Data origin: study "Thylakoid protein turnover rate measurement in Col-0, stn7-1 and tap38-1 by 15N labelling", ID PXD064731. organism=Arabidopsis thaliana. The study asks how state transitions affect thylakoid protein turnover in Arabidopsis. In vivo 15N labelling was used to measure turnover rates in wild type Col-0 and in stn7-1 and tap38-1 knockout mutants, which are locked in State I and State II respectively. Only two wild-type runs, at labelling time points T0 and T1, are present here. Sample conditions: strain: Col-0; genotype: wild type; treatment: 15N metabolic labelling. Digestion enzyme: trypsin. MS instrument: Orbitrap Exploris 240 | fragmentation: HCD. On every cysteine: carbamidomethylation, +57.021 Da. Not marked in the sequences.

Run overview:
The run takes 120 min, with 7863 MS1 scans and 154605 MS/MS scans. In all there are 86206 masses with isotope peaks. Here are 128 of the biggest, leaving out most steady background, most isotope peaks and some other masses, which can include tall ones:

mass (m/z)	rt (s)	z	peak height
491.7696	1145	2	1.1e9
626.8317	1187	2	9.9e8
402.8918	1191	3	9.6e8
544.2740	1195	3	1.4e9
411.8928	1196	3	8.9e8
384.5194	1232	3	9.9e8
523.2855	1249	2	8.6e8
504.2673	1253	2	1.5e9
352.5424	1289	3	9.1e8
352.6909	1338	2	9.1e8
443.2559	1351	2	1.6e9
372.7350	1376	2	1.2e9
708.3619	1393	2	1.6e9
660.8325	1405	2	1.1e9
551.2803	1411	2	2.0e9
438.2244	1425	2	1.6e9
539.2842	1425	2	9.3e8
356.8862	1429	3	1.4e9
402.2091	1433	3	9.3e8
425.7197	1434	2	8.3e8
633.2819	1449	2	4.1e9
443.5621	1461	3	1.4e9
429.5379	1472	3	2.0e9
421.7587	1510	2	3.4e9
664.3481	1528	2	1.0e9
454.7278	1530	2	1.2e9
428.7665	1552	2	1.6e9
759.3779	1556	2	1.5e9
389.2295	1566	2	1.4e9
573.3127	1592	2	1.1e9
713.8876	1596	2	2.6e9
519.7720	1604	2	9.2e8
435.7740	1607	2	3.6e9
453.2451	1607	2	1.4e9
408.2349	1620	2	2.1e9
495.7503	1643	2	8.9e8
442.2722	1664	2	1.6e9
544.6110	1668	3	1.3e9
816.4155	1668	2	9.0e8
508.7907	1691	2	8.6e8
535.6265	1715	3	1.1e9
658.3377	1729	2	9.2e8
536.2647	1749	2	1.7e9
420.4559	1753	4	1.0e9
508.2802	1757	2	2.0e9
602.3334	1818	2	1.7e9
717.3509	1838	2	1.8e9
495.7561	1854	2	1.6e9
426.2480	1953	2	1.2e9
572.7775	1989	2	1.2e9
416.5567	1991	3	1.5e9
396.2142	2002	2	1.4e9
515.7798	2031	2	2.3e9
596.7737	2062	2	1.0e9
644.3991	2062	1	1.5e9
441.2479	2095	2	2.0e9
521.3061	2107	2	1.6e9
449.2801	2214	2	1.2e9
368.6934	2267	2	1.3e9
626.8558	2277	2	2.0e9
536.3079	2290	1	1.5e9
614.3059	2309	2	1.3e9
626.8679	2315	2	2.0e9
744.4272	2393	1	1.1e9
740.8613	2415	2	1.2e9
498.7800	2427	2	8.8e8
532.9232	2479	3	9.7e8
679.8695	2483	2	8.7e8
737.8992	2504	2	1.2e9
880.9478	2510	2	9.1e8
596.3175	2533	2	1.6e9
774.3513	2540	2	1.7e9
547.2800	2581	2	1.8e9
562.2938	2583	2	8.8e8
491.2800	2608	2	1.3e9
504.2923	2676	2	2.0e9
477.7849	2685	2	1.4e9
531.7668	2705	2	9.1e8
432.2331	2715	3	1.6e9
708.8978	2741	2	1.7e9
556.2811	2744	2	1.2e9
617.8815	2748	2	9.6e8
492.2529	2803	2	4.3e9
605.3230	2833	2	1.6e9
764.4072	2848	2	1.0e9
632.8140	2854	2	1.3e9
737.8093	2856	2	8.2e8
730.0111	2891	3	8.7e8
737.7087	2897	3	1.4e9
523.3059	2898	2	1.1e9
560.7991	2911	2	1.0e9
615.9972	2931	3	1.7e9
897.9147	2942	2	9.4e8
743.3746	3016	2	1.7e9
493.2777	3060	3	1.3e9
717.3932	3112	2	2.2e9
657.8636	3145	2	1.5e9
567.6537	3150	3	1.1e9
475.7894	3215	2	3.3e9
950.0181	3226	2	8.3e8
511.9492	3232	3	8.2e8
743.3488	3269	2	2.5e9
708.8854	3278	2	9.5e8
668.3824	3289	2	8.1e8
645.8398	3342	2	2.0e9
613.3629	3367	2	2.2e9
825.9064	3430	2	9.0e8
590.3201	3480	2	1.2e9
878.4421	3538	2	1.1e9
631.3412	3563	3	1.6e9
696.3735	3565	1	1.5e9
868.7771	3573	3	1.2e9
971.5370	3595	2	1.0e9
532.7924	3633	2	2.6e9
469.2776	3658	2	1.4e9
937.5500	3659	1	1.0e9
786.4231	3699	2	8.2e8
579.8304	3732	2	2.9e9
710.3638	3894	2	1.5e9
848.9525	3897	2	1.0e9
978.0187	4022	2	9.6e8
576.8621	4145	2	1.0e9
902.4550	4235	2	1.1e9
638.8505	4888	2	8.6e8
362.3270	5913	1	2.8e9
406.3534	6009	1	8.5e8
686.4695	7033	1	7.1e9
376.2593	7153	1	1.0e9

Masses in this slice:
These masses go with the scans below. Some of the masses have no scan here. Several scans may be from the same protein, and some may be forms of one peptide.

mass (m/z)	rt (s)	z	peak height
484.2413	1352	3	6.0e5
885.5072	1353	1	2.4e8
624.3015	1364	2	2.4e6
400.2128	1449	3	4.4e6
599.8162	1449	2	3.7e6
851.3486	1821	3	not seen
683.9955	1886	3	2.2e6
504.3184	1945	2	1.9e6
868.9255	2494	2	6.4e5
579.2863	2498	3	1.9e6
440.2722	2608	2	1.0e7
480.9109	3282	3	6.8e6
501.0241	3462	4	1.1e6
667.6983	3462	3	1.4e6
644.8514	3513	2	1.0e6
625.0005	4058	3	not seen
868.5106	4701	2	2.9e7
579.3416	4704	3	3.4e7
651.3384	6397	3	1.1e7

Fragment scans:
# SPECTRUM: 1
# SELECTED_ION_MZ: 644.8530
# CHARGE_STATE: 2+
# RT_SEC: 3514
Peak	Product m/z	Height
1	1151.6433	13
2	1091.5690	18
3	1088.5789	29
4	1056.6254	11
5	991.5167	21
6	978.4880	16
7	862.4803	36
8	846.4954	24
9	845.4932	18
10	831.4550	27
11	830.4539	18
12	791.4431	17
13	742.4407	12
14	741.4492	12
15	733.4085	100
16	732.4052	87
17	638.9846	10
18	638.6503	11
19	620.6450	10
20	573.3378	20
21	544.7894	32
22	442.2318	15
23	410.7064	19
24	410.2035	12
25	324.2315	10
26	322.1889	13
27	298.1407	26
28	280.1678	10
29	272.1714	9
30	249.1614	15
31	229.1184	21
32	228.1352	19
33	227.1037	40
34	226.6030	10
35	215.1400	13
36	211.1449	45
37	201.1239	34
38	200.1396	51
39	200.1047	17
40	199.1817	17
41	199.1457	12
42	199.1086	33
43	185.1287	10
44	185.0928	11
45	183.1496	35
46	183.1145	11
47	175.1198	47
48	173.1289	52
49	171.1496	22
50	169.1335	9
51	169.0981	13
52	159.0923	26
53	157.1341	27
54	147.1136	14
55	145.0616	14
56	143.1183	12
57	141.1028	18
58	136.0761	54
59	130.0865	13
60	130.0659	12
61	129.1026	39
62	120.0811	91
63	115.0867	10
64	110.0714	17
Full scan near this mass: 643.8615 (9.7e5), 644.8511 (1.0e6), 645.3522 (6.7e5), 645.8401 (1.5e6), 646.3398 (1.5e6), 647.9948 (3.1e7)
Putative IDs: {"SIPEAFAGIIDR": 0.99}
Fragment assignments:
120.0811 F immonium
173.1289 a2
175.1198 y1
862.4803 y8
201.1239 b2
544.7894 y10²⁺
1088.5789 y10
298.1407 int PEA
991.5167 y9
573.3378 y5
791.4431 y7
183.1145 b2-H2O
280.1678 b3-H2O

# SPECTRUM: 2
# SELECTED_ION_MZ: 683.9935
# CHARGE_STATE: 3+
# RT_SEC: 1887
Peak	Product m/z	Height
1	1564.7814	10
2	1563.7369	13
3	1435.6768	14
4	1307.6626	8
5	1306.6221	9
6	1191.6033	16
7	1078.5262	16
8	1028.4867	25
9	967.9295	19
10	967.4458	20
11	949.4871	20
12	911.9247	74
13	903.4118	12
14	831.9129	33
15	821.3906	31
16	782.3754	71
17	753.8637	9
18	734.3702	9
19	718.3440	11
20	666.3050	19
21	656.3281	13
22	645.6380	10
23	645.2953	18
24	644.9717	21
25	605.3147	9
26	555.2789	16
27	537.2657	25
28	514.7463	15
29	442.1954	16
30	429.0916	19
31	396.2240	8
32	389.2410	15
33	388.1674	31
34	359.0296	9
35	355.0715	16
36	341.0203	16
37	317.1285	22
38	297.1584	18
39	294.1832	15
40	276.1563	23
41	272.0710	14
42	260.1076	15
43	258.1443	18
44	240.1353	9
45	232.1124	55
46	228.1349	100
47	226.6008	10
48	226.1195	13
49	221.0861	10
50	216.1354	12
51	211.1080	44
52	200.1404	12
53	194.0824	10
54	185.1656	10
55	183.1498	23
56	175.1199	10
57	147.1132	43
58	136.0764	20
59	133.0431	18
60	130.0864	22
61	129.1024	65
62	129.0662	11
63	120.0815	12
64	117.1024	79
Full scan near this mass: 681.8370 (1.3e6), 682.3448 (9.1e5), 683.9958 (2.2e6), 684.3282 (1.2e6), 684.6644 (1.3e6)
Putative IDs: {"VQCVGAEDLEKSETDLEK": 0.99}
Fragment assignments:
228.1349 b2
911.9247 y16²⁺
782.3754 y14²⁺
129.1024 y1-H2O
232.1124 int CV-CO
211.1080 b2-NH3
147.1132 y1
831.9129 y15²⁺
388.1674 b3
821.3906 y7
276.1563 y2
317.1285 int CVG
130.0864 y1-NH3
949.4871 y8
967.4458 y17-NH3²⁺
258.1443 y2-H2O
133.0431 C(cam) immonium
1191.6033 y10
1078.5262 y9
389.2410 y3
260.1076 int CV
1435.6768 y12
1563.7369 y14
903.4118 y16-NH3²⁺
200.1404 a2
216.1354 int KS
718.3440 y12²⁺
129.0662 int GA
605.3147 y5
753.8637 y13²⁺

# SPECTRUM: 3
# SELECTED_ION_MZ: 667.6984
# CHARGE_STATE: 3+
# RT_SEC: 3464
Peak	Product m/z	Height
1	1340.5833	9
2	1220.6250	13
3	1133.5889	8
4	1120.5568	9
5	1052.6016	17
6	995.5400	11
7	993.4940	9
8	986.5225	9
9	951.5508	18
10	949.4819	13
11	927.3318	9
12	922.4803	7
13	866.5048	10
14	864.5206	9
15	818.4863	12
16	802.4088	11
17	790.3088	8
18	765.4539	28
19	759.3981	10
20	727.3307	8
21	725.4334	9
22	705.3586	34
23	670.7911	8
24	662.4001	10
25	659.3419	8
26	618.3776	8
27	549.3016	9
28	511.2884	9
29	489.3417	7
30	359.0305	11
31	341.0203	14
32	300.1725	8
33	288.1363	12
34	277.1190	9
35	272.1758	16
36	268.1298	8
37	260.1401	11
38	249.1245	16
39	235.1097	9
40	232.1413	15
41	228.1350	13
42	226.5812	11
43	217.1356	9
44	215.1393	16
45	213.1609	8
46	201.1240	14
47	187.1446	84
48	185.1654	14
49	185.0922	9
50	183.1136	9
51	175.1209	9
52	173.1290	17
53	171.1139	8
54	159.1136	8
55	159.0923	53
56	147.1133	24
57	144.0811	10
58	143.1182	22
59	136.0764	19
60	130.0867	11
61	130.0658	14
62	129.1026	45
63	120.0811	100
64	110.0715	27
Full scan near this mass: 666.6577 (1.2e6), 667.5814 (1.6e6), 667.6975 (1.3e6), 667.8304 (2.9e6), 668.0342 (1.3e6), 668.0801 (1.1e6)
Putative IDs: {"KSVQFDPFTSVFETLKK": 0.99}
Fragment assignments:
120.0811 F immonium
129.1026 y1-H2O
705.3586 b6
765.4539 y6
147.1133 y1
951.5508 y8
1052.6016 y9
949.4819 b8
130.0867 y1-NH3
802.4088 b7
864.5206 y7
618.3776 y5
489.3417 y4

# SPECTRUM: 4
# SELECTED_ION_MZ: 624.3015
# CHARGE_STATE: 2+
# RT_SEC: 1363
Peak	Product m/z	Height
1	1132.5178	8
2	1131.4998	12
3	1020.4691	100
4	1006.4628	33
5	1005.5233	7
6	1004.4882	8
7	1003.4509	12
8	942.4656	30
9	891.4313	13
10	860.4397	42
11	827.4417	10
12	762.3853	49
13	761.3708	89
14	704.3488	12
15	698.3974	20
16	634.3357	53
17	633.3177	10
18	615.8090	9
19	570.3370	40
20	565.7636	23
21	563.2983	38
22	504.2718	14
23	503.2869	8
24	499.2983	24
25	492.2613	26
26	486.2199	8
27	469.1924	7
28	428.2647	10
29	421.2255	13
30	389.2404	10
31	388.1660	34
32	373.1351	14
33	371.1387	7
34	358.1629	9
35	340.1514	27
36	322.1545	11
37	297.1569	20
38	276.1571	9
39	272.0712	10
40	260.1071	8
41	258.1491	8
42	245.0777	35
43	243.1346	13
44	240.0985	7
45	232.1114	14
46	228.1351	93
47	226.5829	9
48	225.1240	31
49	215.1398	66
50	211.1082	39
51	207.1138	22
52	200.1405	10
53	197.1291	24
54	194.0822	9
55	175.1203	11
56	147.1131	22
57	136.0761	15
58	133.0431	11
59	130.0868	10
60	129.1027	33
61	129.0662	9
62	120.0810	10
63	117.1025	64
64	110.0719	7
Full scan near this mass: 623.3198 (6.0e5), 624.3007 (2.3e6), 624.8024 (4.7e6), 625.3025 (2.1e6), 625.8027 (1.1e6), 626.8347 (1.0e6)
Relative to scan 2, the neutral mass is about 802.37 Da lighter. The peaks in common include scan 2's b2, b3, y1, y2 and y3. Shifted by that mass: that scan's y12 to 633.3177 (y5 here), y14 to 761.3708 (y7 here).
Putative IDs: {"VQCVGAEDLEK": 0.99}
Fragment assignments:
1020.4691 y9
228.1351 b2
761.3708 y7
860.4397 y8
211.1082 b2-NH3
388.1660 b3
129.1027 y1-H2O
565.7636 y10-H2O²⁺
147.1131 y1
373.1351 int GAED
504.2718 y4
704.3488 y6
1003.4509 y9-NH3
1131.4998 y10-NH3
133.0431 C(cam) immonium
633.3177 y5
389.2404 y3
200.1405 a2
130.0868 y1-NH3
276.1571 y2
258.1491 y2-H2O
371.1387 b3-NH3
Another precursor seems to contribute: ELDEQAAAVM[Oxidation]R (2+), giving y1 175.1203, b2 243.1346, y2 322.1545, b3 358.1629, y3 421.2255, y4 492.2613, y5 563.2983, y6 634.3357, y9 1006.4628

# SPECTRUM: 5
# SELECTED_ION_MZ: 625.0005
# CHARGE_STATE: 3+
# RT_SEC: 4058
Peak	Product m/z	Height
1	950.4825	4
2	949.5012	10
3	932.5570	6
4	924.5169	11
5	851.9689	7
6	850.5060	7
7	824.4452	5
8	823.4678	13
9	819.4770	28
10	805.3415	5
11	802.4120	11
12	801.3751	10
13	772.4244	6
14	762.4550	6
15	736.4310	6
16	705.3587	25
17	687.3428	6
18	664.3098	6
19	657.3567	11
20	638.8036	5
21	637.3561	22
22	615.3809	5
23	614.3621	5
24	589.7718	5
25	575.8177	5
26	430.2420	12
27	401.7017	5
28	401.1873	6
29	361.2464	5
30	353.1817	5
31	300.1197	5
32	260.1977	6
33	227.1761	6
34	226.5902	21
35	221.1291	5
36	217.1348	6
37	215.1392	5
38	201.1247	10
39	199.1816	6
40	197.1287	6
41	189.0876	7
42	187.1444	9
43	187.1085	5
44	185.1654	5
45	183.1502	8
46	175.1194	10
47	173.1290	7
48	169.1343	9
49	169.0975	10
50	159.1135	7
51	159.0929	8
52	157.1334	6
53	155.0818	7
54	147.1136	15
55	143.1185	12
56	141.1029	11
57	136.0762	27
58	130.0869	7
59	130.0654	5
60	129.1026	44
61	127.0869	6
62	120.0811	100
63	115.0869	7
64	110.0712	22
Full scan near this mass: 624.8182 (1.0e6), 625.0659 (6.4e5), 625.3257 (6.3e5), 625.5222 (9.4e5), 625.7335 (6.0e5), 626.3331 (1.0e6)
Compared with scan 3, this peptide measures about 128.09 Da lighter. Recurring here: that scan's b6, b7 and y1. Moved by the same mass: that scan's y4 to 361.2464 (y3 here), y6 to 637.3561 (y5 here), y7 to 736.4310 (y6 here), y8 to 823.4678 (y7 here), y9 to 924.5169 (y8 here).
Putative IDs: {"KSVQFDPFTSVFETLK": 0.99}
Fragment assignments:
120.0811 F immonium
129.1026 y1-H2O
705.3587 b6
637.3561 y5
147.1136 y1
823.4678 y7
924.5169 y8
802.4120 b7
130.0869 y1-NH3
736.4310 y6
687.3428 b6-H2O
260.1977 y2
353.1817 b6²⁺
361.2464 y3
575.8177 y10-H2O²⁺
Another precursor seems to contribute: ESTLGFVDLLR (2+), giving y1 175.1194, y5 615.3809, y6 762.4550, y7 819.4770, y8 932.5570

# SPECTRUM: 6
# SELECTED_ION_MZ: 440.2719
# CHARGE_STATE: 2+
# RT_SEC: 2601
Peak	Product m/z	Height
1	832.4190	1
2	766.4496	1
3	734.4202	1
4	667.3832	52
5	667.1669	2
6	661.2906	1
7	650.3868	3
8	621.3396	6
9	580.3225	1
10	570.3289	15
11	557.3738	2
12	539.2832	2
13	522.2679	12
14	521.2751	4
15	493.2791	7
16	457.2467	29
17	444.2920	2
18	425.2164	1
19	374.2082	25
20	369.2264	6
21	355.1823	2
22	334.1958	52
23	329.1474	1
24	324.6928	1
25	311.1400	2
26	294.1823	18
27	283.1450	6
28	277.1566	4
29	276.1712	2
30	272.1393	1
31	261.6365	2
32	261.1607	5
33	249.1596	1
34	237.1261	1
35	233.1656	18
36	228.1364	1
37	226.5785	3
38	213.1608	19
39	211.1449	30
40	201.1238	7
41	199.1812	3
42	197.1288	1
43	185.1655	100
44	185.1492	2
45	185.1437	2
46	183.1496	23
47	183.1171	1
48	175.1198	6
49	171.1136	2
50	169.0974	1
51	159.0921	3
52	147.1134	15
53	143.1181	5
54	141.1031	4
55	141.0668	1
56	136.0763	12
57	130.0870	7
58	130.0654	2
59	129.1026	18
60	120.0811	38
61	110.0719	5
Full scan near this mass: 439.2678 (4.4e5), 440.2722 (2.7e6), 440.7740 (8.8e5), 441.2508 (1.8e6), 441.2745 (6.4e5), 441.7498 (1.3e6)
Putative IDs: {"LVPLYFK": 0.99}
Fragment assignments:
185.1655 a2
667.3832 y5
334.1958 y5²⁺
120.0811 F immonium
211.1449 int PL
457.2467 y3
374.2082 int PLY
183.1496 int PL-CO
213.1608 b2
129.1026 y1-H2O
294.1823 y2
570.3289 y4
147.1134 y1
136.0763 Y immonium
130.0870 y1-NH3
283.1450 int YF-CO
521.2751 int PLYF
277.1566 y2-NH3
311.1400 int YF
276.1712 y2-H2O
766.4496 y6
197.1288 int VP

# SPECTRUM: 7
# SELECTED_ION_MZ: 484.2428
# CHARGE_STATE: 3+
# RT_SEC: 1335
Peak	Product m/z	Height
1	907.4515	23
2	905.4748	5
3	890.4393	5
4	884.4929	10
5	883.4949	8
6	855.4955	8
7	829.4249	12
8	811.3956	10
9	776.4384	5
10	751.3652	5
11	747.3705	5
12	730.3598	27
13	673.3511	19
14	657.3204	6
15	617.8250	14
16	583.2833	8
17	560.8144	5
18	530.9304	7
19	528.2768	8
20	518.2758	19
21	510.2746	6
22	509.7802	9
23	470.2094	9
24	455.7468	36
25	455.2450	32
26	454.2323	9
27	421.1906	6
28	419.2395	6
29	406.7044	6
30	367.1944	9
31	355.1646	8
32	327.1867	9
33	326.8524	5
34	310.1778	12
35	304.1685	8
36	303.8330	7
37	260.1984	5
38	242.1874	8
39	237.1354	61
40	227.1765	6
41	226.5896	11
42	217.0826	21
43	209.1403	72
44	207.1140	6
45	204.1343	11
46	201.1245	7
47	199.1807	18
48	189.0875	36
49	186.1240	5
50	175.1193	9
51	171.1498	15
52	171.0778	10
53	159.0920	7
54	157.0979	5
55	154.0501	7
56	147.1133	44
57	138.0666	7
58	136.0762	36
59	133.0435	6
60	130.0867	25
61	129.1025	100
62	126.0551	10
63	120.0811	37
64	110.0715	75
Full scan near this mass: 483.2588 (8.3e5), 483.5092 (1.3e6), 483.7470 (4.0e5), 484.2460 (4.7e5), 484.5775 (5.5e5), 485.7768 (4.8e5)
Putative IDs: {"SETDLEKQEMIK": 0.99}
Fragment assignments:
129.1025 y1-H2O
147.1133 y1
189.0875 a2
130.0867 y1-NH3
217.0826 b2
617.8250 y10²⁺
509.7802 y8²⁺
242.1874 y2-H2O
776.4384 y6
260.1984 y2
905.4748 y7

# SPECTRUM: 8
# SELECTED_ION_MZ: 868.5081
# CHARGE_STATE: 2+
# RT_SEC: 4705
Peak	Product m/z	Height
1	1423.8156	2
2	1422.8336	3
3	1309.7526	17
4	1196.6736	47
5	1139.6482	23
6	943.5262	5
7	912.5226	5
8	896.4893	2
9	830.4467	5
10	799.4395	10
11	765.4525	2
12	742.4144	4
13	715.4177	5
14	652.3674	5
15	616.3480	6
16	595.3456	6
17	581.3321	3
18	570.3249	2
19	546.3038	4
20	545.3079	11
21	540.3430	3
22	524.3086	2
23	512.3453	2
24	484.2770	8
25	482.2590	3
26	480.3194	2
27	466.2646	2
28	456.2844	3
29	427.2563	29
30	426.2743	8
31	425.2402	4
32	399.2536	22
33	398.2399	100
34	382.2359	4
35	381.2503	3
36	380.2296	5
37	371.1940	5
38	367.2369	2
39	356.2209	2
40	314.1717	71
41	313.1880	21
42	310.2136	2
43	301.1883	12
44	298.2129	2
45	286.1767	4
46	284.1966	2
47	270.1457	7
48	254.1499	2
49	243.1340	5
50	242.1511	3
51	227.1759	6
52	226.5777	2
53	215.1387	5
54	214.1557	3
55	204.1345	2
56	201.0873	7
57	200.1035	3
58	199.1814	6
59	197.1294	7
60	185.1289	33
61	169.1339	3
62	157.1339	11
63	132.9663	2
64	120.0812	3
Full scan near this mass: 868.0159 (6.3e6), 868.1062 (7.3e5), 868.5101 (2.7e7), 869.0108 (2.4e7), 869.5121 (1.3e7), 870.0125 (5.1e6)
Putative IDs: {"IAQIIGPVLDVAFPPGK isolated at M+1": 0.90}
Fragment assignments:
398.2399 y4
1196.6736 y12
185.1289 b2
427.2563 int VLDV
1139.6482 y11
313.1880 b3
1309.7526 y13
301.1883 y3
545.3079 y5
157.1339 a2
426.2743 b4
197.1294 int PV
199.1814 int II-CO
616.3480 y6
227.1759 int II
595.3456 int PVLDVA
943.5262 y9
715.4177 y7
380.2296 y4-H2O
830.4467 y8
425.2402 int PVLD
200.1035 int AQ
242.1511 int QI
214.1557 int QI-CO
1422.8336 y14
169.1339 int PV-CO
381.2503 int IIGP
120.0812 F immonium
254.1499 int GPV
310.2136 int PVL
284.1966 int IIG
570.3249 y11²⁺
524.3086 int PVLDV
367.2369 int IGPV
204.1345 y2

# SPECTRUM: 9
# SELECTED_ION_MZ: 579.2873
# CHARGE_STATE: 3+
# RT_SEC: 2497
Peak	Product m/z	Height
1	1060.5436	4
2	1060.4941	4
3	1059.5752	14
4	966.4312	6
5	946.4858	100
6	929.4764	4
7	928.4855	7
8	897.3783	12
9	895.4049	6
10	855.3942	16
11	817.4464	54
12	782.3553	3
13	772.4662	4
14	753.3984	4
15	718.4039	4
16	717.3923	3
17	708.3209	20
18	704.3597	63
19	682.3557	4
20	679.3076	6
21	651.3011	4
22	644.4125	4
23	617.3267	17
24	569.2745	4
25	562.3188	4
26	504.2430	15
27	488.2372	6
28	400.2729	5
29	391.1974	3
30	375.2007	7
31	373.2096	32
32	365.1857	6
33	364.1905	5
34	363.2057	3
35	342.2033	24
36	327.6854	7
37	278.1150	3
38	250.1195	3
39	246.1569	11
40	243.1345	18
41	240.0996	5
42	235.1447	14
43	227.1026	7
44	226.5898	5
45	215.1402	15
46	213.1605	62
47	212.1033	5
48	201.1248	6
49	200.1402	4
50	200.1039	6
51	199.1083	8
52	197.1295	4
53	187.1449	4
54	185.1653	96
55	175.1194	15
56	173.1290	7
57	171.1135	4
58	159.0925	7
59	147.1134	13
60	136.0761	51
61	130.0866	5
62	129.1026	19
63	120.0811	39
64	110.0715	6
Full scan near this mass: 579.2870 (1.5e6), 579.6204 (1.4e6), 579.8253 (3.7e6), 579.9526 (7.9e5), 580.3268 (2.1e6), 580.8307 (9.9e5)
Putative IDs: {"YKNYLAQFGYDPEK": 0.99}
Fragment assignments:
136.0761 Y immonium
120.0811 F immonium
373.2096 y3
708.3209 y6
129.1026 y1-H2O
855.3942 y7
147.1134 y1
966.4312 y8-NH3
488.2372 y4
130.0866 y1-NH3
651.3011 y5
569.2745 b4
682.3557 b5
753.3984 b6
391.1974 int NYL

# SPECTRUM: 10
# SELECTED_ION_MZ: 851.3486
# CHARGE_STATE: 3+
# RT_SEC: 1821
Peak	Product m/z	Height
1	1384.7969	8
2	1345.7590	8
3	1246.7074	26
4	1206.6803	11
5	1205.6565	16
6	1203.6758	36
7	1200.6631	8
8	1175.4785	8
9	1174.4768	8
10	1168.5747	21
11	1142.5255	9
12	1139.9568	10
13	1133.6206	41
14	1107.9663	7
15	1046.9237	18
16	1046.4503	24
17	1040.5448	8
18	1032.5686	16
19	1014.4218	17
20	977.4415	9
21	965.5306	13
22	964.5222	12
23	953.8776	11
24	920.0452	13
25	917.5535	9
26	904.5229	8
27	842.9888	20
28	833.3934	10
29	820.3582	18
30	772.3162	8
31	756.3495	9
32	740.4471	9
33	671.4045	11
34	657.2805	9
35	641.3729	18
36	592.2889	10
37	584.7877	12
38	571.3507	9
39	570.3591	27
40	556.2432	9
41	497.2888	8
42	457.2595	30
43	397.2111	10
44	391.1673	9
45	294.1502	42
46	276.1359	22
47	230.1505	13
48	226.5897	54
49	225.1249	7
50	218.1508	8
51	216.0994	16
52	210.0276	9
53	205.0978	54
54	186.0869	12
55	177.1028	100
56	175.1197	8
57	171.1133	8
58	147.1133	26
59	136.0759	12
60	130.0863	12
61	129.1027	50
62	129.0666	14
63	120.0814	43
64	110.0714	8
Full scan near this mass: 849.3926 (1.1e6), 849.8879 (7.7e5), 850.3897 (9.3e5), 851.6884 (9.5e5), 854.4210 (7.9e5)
Putative IDs: {"GFAGQGQEDCHCTQGVYTFDM[Oxidation]K": 0.90}
Fragment assignments:
177.1028 a2
205.0978 b2
129.1027 y1-H2O
120.0814 F immonium
294.1502 y2
147.1133 y1
276.1359 b3
820.3582 y6
230.1505 y2-CH4SO
130.0863 y1-NH3
136.0759 Y immonium
953.8776 y15²⁺
391.1673 y3-H2O
556.2432 y4
1174.4768 y20²⁺
110.0714 H immonium

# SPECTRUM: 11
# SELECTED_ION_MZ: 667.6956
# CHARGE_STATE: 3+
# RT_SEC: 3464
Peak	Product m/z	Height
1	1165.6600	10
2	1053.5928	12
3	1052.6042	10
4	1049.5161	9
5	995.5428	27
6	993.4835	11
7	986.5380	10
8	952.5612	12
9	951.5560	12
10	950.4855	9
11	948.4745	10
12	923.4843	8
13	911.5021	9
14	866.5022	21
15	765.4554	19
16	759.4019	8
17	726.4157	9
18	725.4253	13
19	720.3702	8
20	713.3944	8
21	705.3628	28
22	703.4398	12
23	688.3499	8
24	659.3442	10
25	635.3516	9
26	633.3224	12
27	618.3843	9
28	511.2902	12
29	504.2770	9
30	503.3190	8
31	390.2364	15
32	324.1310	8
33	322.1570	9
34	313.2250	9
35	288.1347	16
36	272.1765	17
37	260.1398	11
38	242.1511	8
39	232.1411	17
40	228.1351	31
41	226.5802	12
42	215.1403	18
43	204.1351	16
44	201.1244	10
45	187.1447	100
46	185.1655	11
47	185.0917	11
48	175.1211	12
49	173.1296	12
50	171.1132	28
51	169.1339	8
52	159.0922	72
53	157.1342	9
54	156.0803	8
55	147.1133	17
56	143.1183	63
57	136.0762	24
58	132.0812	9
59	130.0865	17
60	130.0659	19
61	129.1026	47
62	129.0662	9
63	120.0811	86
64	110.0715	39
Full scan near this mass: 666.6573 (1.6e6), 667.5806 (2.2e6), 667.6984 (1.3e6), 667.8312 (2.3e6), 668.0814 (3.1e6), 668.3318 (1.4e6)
Same precursor as scan 3 and at about the same time. Shared peaks include scan 3's b6, y1, y5, y6, y8 and y9.
Putative IDs: {"KSVQFDPFTSVFETLKK": 0.90}
Fragment assignments:
120.0811 F immonium
129.1026 y1-H2O
705.3628 b6
765.4554 y6
130.0865 y1-NH3
147.1133 y1
952.5612 y8+i
951.5560 y8
1052.6042 y9
618.3843 y5
Another precursor seems to contribute: GLGLEYTVISVGK (2+), giving b2 171.1132, y2 204.1351, b3 228.1351, y4 390.2364, y5 503.3190, y7 703.4398, y8 866.5022, y9 995.5428, y11 1165.6600

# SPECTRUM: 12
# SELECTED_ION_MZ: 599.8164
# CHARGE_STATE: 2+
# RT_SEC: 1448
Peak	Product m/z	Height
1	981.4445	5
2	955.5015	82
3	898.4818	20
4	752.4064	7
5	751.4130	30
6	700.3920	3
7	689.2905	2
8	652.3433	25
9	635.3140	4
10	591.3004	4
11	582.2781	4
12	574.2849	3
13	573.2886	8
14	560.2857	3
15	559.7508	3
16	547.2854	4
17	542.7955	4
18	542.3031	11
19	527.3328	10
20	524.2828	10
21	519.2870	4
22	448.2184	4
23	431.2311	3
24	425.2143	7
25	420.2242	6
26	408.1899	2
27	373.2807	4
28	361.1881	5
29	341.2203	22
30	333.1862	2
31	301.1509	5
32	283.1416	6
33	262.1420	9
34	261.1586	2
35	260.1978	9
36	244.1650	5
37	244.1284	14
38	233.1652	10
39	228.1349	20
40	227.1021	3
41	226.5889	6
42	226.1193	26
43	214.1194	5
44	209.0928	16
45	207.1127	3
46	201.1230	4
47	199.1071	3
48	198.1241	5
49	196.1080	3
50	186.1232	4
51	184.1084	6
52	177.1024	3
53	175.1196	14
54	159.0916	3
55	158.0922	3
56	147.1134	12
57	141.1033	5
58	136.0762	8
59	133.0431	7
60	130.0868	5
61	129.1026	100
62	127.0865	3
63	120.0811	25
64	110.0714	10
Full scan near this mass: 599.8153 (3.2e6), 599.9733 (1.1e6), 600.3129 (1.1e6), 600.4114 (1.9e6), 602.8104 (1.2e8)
Putative IDs: {"DKGFVQVYSR": 0.99}
Fragment assignments:
955.5015 y8
751.4130 y6
226.1193 b2-H2O
120.0811 F immonium
652.3433 y5
898.4818 y7
228.1349 int VQ
244.1284 b2
175.1196 y1
542.3031 y9²⁺
524.2828 y4
136.0762 Y immonium
425.2143 y3
420.2242 a4
283.1416 b3-H2O
301.1509 b3
448.2184 b4
591.3004 precursor-NH3²⁺
635.3140 y5-NH3
186.1232 int KG
547.2854 b5
227.1021 b2-NH3
158.0922 y1-NH3
408.1899 y3-NH3

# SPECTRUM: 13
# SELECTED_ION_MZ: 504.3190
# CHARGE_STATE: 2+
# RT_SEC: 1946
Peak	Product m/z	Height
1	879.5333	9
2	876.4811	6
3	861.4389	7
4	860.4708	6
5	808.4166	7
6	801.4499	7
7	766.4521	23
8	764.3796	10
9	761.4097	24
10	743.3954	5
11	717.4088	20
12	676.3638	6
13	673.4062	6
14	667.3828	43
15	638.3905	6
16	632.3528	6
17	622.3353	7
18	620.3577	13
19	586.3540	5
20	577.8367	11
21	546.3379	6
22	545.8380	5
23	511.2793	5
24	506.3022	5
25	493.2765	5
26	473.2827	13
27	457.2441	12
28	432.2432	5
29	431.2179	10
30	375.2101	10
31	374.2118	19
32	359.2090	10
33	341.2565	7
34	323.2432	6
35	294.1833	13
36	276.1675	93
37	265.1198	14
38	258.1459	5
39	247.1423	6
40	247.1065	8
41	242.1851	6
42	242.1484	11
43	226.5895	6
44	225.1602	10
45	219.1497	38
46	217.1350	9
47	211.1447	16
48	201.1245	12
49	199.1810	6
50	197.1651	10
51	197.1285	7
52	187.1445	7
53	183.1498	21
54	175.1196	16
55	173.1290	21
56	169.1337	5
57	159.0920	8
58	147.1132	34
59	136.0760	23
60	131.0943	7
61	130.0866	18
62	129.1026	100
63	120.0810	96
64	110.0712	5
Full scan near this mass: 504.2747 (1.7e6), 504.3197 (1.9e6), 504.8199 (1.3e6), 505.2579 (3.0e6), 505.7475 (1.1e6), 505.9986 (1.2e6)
Against scan 6, the neutral mass is about 128.09 Da heavier. Recurring here: that scan's y1, y2, y3, y5 and y6. Moved by the same mass: scan 6's b2 to 341.2565 (b3 here).
Putative IDs: {"KLVPLYFK": 0.99}
Fragment assignments:
129.1026 y1-H2O
120.0810 F immonium
667.3828 y5
147.1132 y1
136.0760 Y immonium
766.4521 y6
130.0866 y1-NH3
211.1447 b4-NH3²⁺
294.1833 y2
457.2441 y3
375.2101 y6-NH3²⁺
225.1602 b2-NH3
879.5333 y7
341.2565 b3
242.1851 b2
323.2432 b3-H2O

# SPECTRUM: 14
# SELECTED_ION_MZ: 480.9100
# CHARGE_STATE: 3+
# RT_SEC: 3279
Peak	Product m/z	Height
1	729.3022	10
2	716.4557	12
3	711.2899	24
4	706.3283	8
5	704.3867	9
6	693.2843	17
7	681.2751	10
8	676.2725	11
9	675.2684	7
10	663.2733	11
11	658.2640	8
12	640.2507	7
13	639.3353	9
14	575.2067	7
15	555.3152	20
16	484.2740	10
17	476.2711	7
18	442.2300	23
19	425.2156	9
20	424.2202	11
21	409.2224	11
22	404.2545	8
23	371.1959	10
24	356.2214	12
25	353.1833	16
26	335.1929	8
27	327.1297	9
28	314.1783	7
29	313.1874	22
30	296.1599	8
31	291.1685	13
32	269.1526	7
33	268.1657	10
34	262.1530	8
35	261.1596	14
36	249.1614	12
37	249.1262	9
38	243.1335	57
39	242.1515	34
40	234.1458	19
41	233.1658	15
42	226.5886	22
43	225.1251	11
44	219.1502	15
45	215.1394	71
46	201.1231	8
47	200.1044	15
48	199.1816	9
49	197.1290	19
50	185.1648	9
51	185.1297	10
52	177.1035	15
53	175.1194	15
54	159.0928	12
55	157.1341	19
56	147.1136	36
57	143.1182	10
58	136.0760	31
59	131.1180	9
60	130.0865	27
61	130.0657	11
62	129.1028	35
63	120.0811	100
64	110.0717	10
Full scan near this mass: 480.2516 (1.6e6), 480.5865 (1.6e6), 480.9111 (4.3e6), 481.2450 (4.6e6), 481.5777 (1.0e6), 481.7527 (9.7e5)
Putative IDs: {"EIGALAYIECSSK": 0.75}
Fragment assignments:
215.1394 a2
243.1335 b2
147.1136 y1
129.1028 y1-H2O
242.1515 int IGA
136.0760 Y immonium
130.0865 y1-NH3
313.1874 int GALA
555.3152 b6
234.1458 y2
353.1833 b4-H2O
225.1251 b2-H2O
371.1959 b4
484.2740 b5

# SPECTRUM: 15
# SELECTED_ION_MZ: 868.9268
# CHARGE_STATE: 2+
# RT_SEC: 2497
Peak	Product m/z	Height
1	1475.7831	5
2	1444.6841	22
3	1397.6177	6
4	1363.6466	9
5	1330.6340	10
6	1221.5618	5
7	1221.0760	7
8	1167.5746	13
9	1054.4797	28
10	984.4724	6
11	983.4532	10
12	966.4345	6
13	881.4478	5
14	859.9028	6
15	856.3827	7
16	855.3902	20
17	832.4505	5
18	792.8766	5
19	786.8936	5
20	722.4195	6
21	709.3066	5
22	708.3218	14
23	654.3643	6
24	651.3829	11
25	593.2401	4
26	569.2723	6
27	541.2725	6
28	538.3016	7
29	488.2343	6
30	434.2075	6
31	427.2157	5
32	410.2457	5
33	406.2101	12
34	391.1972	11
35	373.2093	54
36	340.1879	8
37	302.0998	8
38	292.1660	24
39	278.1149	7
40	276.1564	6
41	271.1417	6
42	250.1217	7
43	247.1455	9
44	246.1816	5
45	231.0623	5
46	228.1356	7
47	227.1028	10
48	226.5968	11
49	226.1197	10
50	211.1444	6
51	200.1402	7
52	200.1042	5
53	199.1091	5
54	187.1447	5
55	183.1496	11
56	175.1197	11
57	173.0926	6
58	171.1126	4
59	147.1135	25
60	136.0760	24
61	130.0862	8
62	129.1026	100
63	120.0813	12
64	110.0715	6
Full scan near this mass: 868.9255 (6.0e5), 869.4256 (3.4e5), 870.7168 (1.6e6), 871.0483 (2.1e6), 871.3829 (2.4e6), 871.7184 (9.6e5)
Putative IDs: {"YKNYLAQFGYDPEK isolated at M+1": 0.99}
Fragment assignments:
129.1026 y1-H2O
373.2093 y3
1054.4797 y9
147.1135 y1
292.1660 b2
136.0760 Y immonium
1444.6841 y12
855.3902 y7
708.3218 y6
1167.5746 y10
120.0813 F immonium
406.2101 b3
391.1972 int NYL
1330.6340 y11
983.4532 y8
227.1028 int PE
1363.6466 b11
130.0862 y1-NH3
278.1149 int NY
250.1217 int NY-CO
276.1564 y2
966.4345 y8-NH3
488.2343 y4
569.2723 b4
859.9028 precursor-NH3²⁺
786.8936 y13²⁺
200.1042 int AQ
881.4478 b7
199.1091 int PE-CO

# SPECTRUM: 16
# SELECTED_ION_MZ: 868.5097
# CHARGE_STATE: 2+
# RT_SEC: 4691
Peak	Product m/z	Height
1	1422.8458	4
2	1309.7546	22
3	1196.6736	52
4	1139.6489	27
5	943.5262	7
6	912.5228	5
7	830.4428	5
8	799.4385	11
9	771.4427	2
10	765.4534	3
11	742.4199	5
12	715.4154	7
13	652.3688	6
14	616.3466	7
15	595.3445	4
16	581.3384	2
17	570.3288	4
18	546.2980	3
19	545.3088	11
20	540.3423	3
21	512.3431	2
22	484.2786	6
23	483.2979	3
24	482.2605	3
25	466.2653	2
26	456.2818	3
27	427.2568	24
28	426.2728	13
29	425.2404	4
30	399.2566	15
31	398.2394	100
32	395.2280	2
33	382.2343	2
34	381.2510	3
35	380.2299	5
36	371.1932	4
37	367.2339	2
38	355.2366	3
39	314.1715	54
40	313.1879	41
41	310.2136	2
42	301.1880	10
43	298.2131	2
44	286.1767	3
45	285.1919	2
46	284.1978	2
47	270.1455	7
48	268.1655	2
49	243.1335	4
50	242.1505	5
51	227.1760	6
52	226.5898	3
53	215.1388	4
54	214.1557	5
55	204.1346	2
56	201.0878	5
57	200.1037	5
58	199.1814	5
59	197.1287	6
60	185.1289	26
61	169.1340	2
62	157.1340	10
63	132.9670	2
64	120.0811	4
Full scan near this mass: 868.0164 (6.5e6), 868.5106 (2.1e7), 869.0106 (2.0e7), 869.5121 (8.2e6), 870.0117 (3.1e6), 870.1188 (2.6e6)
Putative IDs: {"IAQIIGPVLDVAFPPGK isolated at M+1": 0.90}
Fragment assignments:
398.2394 y4
1196.6736 y12
313.1879 b3
1139.6489 y11
185.1289 b2
427.2568 int VLDV
1309.7546 y13
426.2728 b4
545.3088 y5
301.1880 y3
157.1340 a2
616.3466 y6
943.5262 y9
715.4154 y7
227.1760 int II
197.1287 int PV
214.1557 int QI-CO
200.1037 int AQ
380.2299 y4-H2O
199.1814 int II-CO
242.1505 int QI
830.4428 y8
595.3445 int PVLDVA
425.2404 int PVLD
120.0811 F immonium
1422.8458 y14
570.3288 y11²⁺
381.2510 int IIGP
355.2366 int QII
310.2136 int PVL
169.1340 int PV-CO
367.2339 int IGPV
284.1978 int IIG
285.1919 a3
268.1655 int IGP
204.1346 y2

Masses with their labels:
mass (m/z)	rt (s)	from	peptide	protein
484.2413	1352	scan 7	SETDLEKQEMIK	CHL
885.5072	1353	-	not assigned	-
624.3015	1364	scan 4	VQCVGAEDLEK	CHL
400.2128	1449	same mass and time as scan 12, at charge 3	DKGFVQVYSR	CHL
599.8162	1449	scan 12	DKGFVQVYSR	CHL
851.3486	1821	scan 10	GFAGQGQEDCHCTQGVYTFDM[Oxidation]K	CHL
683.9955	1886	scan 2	VQCVGAEDLEKSETDLEK	CHL
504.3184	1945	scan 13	KLVPLYFK	CHL
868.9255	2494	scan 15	YKNYLAQFGYDPEK isolated at M+1	CHL
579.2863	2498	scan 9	YKNYLAQFGYDPEK	CHL
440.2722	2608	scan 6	LVPLYFK	CHL
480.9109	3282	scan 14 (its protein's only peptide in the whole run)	EIGALAYIECSSK (uncertain)	ARAC9, if the peptide is right (rests on one peptide)
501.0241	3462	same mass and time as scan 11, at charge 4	KSVQFDPFTSVFETLKK	CHL
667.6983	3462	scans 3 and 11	KSVQFDPFTSVFETLKK	CHL
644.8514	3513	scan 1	SIPEAFAGIIDR	EAAC
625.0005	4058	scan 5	KSVQFDPFTSVFETLK	CHL
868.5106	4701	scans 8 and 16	IAQIIGPVLDVAFPPGK isolated at M+1	atpB
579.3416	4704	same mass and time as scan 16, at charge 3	IAQIIGPVLDVAFPPGK isolated at M+1	atpB
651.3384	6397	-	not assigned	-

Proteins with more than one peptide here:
- Scans 2, 3, 4, 5, 6, 7, 9, 10, 11, 12, 13 and 15: 10 peptides of Chloroplastic lipocalin (CHL, Q9STS7). These scans cover residues 152-173, 199-221, 257-266, 278-291 and 330-353 of its 353 residues.